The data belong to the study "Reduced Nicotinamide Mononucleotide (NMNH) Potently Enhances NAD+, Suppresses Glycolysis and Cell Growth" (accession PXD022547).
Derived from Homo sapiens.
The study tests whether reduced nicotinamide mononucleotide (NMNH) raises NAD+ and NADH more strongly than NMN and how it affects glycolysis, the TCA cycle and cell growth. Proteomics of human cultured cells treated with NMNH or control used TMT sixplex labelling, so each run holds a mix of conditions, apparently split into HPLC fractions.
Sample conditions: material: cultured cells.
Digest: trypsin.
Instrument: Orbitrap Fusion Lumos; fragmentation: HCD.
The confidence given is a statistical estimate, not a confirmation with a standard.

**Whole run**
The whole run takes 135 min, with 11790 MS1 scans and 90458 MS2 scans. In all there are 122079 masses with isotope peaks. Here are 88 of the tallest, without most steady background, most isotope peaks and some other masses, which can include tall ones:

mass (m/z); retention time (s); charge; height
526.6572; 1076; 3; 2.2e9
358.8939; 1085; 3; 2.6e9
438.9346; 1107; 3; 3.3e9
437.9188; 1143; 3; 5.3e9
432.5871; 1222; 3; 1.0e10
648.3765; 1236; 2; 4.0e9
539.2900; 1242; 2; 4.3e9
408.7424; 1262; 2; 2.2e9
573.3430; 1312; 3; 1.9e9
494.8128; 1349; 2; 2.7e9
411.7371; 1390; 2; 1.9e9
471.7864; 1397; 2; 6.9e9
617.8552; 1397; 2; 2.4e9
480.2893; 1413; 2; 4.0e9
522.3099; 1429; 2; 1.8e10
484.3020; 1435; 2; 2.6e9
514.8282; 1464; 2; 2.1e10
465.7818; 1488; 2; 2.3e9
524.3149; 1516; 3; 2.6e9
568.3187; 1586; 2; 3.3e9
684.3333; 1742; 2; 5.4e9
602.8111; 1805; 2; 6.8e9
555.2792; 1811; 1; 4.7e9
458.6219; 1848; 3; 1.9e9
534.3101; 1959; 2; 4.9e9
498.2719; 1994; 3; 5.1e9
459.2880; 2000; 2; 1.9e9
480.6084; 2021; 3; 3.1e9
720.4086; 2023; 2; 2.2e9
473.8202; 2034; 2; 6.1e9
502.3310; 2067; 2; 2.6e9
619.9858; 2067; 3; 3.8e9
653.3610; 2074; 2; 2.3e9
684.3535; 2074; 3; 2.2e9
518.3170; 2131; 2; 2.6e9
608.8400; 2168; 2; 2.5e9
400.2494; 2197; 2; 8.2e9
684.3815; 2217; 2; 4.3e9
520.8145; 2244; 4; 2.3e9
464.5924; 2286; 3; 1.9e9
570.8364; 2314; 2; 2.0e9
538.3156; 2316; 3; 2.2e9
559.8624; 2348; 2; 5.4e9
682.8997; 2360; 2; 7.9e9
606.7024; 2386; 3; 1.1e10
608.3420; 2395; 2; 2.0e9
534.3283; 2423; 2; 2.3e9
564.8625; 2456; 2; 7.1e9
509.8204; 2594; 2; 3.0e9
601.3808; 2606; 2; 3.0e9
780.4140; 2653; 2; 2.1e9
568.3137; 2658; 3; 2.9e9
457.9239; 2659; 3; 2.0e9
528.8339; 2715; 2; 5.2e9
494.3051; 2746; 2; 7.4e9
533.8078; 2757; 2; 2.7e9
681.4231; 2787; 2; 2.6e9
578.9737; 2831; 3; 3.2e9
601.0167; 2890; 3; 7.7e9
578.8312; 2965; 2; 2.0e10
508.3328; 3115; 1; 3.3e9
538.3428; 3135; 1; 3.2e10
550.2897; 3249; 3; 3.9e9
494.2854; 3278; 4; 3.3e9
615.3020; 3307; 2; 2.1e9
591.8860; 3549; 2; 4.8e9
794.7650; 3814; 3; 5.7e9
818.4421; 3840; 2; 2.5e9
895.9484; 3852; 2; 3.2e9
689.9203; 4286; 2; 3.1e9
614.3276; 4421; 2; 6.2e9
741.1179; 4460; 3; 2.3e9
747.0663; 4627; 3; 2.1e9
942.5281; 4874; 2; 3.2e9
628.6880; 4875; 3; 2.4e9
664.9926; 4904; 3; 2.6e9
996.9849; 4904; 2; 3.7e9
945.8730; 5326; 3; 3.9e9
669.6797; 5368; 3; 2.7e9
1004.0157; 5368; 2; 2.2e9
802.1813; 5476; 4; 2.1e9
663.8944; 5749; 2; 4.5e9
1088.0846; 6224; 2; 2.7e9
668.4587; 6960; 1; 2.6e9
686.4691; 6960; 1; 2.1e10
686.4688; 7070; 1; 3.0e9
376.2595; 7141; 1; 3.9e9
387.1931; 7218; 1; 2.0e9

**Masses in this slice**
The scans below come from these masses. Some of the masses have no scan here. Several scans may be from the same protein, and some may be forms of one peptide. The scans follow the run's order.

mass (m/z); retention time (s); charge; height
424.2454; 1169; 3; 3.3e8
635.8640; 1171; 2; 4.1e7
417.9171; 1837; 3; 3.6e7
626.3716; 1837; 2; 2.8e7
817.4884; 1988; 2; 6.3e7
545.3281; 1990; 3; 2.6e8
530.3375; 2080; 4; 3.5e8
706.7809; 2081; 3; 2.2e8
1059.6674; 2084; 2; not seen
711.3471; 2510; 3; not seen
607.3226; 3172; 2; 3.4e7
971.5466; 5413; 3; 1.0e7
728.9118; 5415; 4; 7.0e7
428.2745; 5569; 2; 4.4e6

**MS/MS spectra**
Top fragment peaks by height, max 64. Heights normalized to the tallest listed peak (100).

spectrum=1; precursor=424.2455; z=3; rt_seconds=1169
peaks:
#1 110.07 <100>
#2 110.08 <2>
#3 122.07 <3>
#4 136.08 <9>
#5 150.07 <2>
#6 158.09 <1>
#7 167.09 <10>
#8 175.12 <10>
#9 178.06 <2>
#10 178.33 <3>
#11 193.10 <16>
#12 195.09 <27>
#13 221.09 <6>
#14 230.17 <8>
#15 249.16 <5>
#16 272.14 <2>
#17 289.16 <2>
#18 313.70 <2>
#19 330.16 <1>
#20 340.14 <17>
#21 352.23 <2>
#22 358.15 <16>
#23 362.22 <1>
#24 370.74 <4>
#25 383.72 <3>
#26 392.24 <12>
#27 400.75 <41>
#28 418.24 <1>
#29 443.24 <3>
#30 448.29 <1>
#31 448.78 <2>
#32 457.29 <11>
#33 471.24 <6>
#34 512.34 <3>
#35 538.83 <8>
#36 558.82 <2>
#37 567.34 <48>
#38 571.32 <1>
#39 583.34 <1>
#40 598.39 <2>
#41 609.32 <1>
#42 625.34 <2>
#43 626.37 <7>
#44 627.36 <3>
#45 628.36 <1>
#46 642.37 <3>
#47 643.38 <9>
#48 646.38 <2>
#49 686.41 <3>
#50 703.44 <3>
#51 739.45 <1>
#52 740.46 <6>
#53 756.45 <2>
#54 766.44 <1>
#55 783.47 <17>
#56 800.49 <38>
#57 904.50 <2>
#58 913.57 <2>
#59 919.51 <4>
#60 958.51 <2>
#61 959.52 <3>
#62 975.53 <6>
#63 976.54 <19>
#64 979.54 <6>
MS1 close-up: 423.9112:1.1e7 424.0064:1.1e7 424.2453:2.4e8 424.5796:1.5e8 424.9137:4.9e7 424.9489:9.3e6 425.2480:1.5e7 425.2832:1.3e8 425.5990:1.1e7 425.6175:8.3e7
Plausible peptides:
- HGYIPGK(+229.16)NR (confidence 99%)
Assigned peaks:
110.07	immonium H
567.34	y_8^2+
400.75	y_5^2+
800.49	y_5
195.09	b_2
340.14	b_3-H2O
783.47	y_5-NH3
193.10	int GY-CO
358.15	b_3
392.24	y_5-NH3^2+
457.29	y_6^2+
175.12	y_1
167.09	a_2
136.08	immonium Y
538.83	y_7^2+
230.17	tag ion
221.09	int GY
471.24	b_4
512.34	int PGK(+229.16)
443.24	a_4
703.44	y_4
686.41	y_4-NH3
272.14	y_2-NH3
448.78	y_6-NH3^2+
558.82	y_8-NH3^2+
352.23	y_4^2+
913.57	y_6
289.16	y_2
330.16	a_3
418.24	p-H2O^3+
158.09	y_1-NH3

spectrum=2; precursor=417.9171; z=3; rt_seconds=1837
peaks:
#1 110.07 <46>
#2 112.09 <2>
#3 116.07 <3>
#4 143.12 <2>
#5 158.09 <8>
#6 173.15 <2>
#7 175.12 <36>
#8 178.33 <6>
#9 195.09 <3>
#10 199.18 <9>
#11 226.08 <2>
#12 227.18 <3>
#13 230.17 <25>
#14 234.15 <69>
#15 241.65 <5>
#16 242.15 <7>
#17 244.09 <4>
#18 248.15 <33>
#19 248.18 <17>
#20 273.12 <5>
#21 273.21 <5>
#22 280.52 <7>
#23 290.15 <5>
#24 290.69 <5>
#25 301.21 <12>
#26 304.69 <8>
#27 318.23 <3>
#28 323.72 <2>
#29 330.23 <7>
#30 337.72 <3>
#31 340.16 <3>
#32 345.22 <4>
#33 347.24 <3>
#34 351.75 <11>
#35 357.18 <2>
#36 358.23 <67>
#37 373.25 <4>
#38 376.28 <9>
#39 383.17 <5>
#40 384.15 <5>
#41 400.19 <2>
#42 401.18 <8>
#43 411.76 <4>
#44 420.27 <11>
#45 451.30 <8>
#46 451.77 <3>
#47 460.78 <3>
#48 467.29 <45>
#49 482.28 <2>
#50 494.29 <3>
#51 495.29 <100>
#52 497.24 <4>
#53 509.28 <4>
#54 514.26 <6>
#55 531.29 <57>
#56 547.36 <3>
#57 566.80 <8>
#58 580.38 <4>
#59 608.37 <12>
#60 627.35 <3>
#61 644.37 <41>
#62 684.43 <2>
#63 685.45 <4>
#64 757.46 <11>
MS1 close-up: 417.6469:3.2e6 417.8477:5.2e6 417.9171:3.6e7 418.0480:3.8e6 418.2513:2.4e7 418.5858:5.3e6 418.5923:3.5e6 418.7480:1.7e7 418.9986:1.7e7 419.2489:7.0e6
Plausible peptides:
- (+229.16)-AGHLILQDR (confidence 99%)
Assigned peaks:
495.29	b_3
358.23	b_2
531.29	y_4
110.07	immonium H
467.29	a_3
644.37	y_5
175.12	y_1
248.15	b_3^2+
230.17	tag ion
301.21	b_1
608.37	b_4
757.46	y_6
199.18	int LI-CO
158.09	y_1-NH3
401.18	y_3-NH3
304.69	b_4^2+
330.23	a_2
242.15	int LQ
514.26	y_4-NH3
290.15	y_2
273.12	y_2-NH3
273.21	a_1
244.09	int QD
580.38	a_4
627.35	y_5-NH3
195.09	int GH
227.18	int LI
357.18	int LQD
112.09	immonium R-NH3
400.19	y_3-H2O

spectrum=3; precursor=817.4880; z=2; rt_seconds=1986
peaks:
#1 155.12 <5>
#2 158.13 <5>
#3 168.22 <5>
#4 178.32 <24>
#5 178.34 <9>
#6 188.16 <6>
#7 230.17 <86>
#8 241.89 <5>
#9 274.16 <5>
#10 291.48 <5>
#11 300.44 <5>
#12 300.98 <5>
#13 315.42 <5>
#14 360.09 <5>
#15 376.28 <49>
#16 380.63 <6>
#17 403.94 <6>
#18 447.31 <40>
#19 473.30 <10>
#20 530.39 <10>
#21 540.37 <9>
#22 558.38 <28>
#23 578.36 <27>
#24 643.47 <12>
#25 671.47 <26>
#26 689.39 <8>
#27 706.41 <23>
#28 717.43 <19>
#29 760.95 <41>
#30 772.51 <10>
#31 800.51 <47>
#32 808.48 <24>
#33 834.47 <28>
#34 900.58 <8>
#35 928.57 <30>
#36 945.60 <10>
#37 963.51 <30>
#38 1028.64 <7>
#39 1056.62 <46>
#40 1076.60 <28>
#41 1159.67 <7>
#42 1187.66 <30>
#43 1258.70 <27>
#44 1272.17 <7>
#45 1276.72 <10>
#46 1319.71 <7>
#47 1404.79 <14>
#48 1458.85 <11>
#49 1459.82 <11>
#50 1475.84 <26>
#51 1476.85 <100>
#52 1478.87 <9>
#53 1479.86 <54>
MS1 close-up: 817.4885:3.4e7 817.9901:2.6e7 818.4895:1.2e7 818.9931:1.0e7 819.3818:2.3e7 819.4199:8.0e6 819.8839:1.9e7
Plausible peptides:
- ISK(+229.16)LEQQMAK(+229.16) (confidence 99%)
Assigned peaks:
230.17	tag ion
376.28	y_1
800.51	b_5
1056.62	b_7
760.95	y_9^2+
447.31	y_2
963.51	y_6
1187.66	b_8
928.57	b_6
834.47	y_5
1076.60	y_7
558.38	b_3
578.36	y_3
1258.70	b_9
671.47	b_4
808.48	p-H2O^2+
706.41	y_4
717.43	y_8^2+
643.47	a_4
530.39	a_3
772.51	a_5
540.37	b_3-H2O
900.58	a_6
689.39	y_4-NH3
1159.67	a_8

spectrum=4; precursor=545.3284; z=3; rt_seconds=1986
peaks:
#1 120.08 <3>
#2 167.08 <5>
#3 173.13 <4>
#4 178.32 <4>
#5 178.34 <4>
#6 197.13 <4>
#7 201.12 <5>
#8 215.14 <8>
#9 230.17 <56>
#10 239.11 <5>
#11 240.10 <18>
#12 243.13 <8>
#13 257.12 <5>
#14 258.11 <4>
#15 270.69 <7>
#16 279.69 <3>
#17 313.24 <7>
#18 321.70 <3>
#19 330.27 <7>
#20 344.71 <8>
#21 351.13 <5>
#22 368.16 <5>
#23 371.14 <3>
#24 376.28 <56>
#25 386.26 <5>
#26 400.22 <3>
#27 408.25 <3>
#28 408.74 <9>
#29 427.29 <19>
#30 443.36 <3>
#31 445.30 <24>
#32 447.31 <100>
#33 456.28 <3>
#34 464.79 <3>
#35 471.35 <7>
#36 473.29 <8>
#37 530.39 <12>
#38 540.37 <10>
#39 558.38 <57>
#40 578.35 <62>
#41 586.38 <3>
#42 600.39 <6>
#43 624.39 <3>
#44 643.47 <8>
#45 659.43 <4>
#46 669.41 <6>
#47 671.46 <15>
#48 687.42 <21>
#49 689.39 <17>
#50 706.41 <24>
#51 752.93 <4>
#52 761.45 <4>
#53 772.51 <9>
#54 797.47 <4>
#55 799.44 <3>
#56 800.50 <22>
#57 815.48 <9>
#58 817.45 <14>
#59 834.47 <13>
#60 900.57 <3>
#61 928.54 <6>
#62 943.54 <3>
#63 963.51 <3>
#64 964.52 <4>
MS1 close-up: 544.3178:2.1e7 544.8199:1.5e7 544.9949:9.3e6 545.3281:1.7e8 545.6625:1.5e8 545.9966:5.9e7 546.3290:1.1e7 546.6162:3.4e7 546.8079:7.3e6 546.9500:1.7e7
Same neutral mass as scan 3, in a different charge state and at about the same time. Recurring here: scan 3's b_4, b_5, y_1, y_2, y_3, y_4, y_5 and y_6.
Plausible peptides:
- ISK(+229.16)LEQQMAK(+229.16) (confidence 99%)
Assigned peaks:
447.31	y_2
578.35	y_3
558.38	b_3
230.17	tag ion
376.28	y_1
706.41	y_4
445.30	int SK(+229.16)
800.50	b_5
687.42	int SK(+229.16)LE
427.29	int SK(+229.16)-H2O
240.10	int EQ-H2O
689.39	y_4-NH3
671.46	b_4
817.45	y_5-NH3
834.47	y_5
530.39	a_3
540.37	b_3-H2O
772.51	a_5
243.13	int LE
643.47	a_4
215.14	int LE-CO
471.35	int K(+229.16)L
270.69	b_3-H2O^2+
600.39	int K(+229.16)LE
257.12	int QQ
201.12	b_2
173.13	a_2
258.11	int EQ
964.52	y_6 M+1
963.51	y_6
443.36	int K(+229.16)L-CO
464.79	b_6^2+
279.69	b_3^2+

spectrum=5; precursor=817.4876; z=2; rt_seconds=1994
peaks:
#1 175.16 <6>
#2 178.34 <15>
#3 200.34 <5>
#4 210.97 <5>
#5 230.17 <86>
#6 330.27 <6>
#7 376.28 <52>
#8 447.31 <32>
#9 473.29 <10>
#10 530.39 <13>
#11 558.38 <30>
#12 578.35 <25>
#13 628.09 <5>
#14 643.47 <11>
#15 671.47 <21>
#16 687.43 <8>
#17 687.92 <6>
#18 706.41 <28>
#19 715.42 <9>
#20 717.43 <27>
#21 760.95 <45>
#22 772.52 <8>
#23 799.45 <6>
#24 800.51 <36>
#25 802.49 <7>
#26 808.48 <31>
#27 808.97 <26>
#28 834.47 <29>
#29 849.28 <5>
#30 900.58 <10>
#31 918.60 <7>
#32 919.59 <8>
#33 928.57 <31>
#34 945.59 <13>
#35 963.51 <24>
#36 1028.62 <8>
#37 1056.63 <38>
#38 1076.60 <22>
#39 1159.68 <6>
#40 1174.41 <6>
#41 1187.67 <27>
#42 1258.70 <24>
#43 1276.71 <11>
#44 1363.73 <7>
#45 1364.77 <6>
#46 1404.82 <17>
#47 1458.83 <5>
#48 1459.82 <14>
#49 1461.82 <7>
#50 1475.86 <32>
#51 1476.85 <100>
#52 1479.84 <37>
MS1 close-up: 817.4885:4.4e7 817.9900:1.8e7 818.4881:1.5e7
The same precursor as scan 3 and at about the same time. The peaks in common include scan 3's y_2, y_3, y_4, y_5, y_6, y_7, y_8^2+ and y_9^2+.
Plausible peptides:
- ISK(+229.16)LEQQMAK(+229.16) (confidence 99%)
Assigned peaks:
230.17	tag ion
376.28	y_1
760.95	y_9^2+
1056.63	b_7
800.51	b_5
447.31	y_2
808.48	p-H2O^2+
928.57	b_6
558.38	b_3
834.47	y_5
706.41	y_4
717.43	y_8^2+
1187.67	b_8
808.97	p-NH3^2+
578.35	y_3
963.51	y_6
1258.70	b_9
1076.60	y_7
671.47	b_4
530.39	a_3
643.47	a_4
772.52	a_5

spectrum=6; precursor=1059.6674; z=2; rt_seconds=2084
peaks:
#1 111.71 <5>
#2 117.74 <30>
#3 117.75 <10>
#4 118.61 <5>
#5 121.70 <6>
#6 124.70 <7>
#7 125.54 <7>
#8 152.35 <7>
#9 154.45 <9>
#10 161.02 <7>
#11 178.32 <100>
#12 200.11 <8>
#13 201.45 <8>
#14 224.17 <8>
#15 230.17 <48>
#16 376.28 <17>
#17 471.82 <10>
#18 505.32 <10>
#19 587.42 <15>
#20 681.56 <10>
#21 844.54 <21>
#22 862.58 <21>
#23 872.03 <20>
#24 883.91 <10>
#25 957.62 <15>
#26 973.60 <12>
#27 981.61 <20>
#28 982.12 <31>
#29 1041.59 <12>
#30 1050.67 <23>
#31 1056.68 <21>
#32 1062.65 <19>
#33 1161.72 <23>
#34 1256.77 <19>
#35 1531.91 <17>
Plausible peptides:
- (+229.16)-K(+229.16)QEIVAEK(+229.16)EK(+229.16) (confidence 99%)
Assigned peaks:
230.17	tag ion
1050.67	p-H2O^2+
1161.72	y_6
862.58	y_3
1056.68	b_5
844.54	b_3
872.03	b_9^2+
1062.65	y_5
1256.77	b_7
376.28	y_1
1531.91	y_9
587.42	b_1
957.62	b_4
973.60	y_4-H2O
505.32	y_2

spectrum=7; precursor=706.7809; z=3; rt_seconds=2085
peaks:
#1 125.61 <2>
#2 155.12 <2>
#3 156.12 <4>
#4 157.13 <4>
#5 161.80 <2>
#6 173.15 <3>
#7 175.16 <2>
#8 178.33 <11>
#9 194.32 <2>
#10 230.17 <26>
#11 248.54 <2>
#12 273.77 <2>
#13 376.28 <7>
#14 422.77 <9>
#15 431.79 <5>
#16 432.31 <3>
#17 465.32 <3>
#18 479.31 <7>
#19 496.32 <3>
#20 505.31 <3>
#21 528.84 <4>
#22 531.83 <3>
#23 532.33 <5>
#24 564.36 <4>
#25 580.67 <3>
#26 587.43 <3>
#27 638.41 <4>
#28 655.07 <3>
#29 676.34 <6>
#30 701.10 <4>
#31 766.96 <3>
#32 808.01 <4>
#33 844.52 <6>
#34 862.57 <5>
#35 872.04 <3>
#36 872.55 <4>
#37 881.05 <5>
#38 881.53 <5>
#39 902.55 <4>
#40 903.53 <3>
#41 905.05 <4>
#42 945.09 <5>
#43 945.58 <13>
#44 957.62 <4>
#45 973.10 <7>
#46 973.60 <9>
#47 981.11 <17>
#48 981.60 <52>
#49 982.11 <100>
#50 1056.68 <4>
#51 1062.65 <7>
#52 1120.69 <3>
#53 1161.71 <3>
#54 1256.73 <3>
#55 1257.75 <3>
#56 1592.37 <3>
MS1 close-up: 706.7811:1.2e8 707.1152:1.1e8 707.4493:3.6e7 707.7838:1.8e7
The same neutral mass as scan 6, at another charge and at about the same time. Recurring here: that scan's b_4, b_5, b_9^2+, y_1, y_2, y_3, y_5 and y_6.
Plausible peptides:
- (+229.16)-K(+229.16)QEIVAEK(+229.16)EK(+229.16) (confidence 99%)
Assigned peaks:
230.17	tag ion
422.77	b_3^2+
973.60	y_4-H2O
376.28	y_1
479.31	b_4^2+
1062.65	y_5
844.52	b_3
431.79	y_3^2+
862.57	y_3
528.84	b_5^2+
957.62	b_4
872.55	b_9^2+ M+1
1056.68	b_5
564.36	b_6^2+
701.10	p-NH3^3+
587.43	b_1
531.83	y_5^2+
505.31	y_2
1161.71	y_6
496.32	y_4^2+
872.04	b_9^2+

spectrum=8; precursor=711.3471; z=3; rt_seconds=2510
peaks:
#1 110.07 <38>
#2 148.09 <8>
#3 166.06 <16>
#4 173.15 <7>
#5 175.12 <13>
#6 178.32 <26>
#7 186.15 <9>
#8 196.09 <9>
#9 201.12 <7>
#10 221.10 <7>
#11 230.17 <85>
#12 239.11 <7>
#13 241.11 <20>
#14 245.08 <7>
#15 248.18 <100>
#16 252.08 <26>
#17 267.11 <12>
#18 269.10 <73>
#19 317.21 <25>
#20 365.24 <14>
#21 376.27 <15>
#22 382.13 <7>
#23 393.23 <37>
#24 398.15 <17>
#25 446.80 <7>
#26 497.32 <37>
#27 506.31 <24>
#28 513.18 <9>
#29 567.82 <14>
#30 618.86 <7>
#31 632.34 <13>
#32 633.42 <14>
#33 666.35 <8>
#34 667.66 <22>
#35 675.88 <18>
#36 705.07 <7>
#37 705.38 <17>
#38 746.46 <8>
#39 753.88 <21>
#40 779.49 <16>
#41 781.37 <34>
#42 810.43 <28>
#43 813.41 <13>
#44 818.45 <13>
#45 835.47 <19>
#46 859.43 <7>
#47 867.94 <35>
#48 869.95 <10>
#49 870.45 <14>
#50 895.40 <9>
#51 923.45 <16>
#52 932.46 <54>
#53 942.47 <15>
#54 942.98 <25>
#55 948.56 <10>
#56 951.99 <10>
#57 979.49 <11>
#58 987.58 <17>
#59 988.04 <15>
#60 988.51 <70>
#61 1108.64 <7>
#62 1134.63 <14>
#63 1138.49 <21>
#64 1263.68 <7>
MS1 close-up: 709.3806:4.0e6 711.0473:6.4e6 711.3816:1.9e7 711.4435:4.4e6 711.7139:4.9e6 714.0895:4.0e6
Plausible peptides: unknown

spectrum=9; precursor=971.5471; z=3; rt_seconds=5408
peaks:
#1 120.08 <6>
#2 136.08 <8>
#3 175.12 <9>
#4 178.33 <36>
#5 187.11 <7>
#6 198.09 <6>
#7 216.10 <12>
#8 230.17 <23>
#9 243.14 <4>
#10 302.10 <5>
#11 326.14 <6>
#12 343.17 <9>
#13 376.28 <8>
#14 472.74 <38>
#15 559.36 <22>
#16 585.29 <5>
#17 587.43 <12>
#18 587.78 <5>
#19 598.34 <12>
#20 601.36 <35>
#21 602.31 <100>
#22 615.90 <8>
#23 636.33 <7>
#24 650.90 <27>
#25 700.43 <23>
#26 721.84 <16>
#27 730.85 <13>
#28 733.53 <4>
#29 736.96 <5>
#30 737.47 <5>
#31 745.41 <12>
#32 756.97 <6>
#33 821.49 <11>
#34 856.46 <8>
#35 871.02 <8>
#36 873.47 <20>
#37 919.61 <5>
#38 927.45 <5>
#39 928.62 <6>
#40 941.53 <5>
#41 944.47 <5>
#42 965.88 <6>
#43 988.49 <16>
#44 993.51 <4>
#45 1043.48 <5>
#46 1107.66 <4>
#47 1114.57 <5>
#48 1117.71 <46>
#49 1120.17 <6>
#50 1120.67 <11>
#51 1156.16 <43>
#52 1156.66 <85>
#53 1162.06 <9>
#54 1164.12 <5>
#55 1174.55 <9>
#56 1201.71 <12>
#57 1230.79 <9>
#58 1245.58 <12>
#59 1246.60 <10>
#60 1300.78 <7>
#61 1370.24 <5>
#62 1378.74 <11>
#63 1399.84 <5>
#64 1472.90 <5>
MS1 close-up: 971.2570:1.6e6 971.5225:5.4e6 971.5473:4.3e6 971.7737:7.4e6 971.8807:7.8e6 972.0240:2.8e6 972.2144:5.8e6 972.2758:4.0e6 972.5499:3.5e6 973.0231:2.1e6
Plausible peptides:
- (+229.16)-K(+229.16)VIEASDVVLEVLDARDPLGC(+57.02)R (confidence 99%)
Assigned peaks:
602.31	y_5
1156.66	b_17^2+ M+1
1156.16	b_17^2+
472.74	y_8^2+
601.36	b_7^2+
650.90	b_8^2+
700.43	b_9^2+
230.17	tag ion
1201.71	b_7
587.43	b_1
821.49	b_11^2+
343.17	int DAR
175.12	y_1
871.02	b_12^2+
856.46	y_15^2+
1300.78	b_8
636.33	y_11^2+
928.62	b_4
756.97	b_10^2+
965.88	p-NH3^3+
944.47	y_8
927.45	y_8-NH3
585.29	y_5-NH3
1399.84	b_9
243.14	int IE

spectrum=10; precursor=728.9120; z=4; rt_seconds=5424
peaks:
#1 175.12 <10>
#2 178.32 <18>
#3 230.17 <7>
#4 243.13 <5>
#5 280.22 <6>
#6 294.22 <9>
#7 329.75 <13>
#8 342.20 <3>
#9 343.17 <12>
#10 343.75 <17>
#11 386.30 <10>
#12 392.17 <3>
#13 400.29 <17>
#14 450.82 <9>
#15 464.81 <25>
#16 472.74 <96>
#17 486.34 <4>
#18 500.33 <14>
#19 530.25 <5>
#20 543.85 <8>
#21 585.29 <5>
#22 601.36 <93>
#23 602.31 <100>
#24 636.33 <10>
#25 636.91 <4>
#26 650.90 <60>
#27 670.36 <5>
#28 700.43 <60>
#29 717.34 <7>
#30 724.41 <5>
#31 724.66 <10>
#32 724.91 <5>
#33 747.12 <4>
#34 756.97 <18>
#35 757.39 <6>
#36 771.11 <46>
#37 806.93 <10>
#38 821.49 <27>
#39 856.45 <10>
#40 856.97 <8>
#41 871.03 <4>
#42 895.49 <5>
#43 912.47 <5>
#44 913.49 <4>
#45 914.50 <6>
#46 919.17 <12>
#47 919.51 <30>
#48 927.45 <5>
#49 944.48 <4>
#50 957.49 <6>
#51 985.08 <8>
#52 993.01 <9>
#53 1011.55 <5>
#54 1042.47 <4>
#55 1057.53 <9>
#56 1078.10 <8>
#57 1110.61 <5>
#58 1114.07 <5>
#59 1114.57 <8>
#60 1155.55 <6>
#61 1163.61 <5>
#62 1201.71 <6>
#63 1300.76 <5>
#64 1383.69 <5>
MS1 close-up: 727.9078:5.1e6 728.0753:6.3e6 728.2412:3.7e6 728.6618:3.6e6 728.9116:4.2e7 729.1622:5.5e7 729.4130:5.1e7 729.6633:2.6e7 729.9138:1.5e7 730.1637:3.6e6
Same neutral mass as scan 9, in a different charge state and at about the same time. The peaks in common include scan 9's b_11^2+, b_12^2+, y_1, y_5, y_8, y_8^2+, y_11^2+ and y_15^2+.
Plausible peptides:
- (+229.16)-K(+229.16)VIEASDVVLEVLDARDPLGC(+57.02)R (confidence 99%)
Assigned peaks:
602.31	y_5
472.74	y_8^2+
601.36	b_7^2+
650.90	b_8^2+
700.43	b_9^2+
771.11	b_17^3+
821.49	b_11^2+
464.81	b_4^2+
756.97	b_10^2+
400.29	b_3^2+
343.75	b_2^2+
500.33	b_5^2+
343.17	int DAR
175.12	y_1
636.33	y_11^2+
856.45	y_15^2+
724.66	p-NH3^4+
806.93	y_14^2+
993.01	y_18^2+
1057.53	y_19^2+
294.22	b_1^2+
1114.57	y_20^2+ M+1
543.85	b_6^2+
985.08	b_14^2+
230.17	tag ion
717.34	y_6
957.49	y_17^2+
1201.71	b_7
757.39	y_13^2+
1155.55	y_10-NH3
724.91	p-NH3^4+ M+1
530.25	y_9^2+
724.41	p-H2O^4+
927.45	y_8-NH3
243.13	int IE
1163.61	y_21^2+
585.29	y_5-NH3
1114.07	y_20^2+
871.03	b_12^2+
1042.47	y_9-NH3
944.48	y_8
342.20	int VIE
392.17	y_3

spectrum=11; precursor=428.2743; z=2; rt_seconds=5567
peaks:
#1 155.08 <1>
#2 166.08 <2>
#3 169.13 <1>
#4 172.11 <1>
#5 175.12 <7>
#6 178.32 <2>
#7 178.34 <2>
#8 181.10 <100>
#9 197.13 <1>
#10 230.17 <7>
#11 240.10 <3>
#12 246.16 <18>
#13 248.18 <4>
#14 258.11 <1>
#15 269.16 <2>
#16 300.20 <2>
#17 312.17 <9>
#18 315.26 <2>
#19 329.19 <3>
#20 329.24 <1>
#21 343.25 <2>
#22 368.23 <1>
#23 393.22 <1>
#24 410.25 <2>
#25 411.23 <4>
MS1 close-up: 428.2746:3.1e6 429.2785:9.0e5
Plausible peptides: unknown

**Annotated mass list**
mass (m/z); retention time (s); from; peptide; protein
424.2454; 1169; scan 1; HGYIPGK(+229.16)NR; CORO1C
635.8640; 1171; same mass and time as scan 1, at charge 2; HGYIPGK(+229.16)NR; CORO1C
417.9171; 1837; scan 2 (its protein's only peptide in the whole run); (+229.16)-AGHLILQDR; NSUN5 (or a close relative) (rests on one peptide)
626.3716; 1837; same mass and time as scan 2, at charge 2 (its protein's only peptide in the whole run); (+229.16)-AGHLILQDR; NSUN5 (or a close relative) (rests on one peptide)
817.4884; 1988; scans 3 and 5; ISK(+229.16)LEQQMAK(+229.16); CORO1C
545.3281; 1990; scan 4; ISK(+229.16)LEQQMAK(+229.16); CORO1C
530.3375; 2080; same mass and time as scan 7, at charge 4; (+229.16)-K(+229.16)QEIVAEK(+229.16)EK(+229.16); CORO1C
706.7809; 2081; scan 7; (+229.16)-K(+229.16)QEIVAEK(+229.16)EK(+229.16); CORO1C
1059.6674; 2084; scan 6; (+229.16)-K(+229.16)QEIVAEK(+229.16)EK(+229.16); CORO1C
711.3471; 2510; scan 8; unassigned; -
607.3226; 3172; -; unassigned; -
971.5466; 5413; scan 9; (+229.16)-K(+229.16)VIEASDVVLEVLDARDPLGC(+57.02)R; GNL3
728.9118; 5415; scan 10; (+229.16)-K(+229.16)VIEASDVVLEVLDARDPLGC(+57.02)R; GNL3
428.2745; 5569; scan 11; unassigned; -

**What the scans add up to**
- Scans 1, 3, 4, 5, 6 and 7: 3 peptides of Coronin-1C (CORO1C, Q9ULV4). These scans cover residues 205-214, 392-400 and 462-471 of its 474 residues.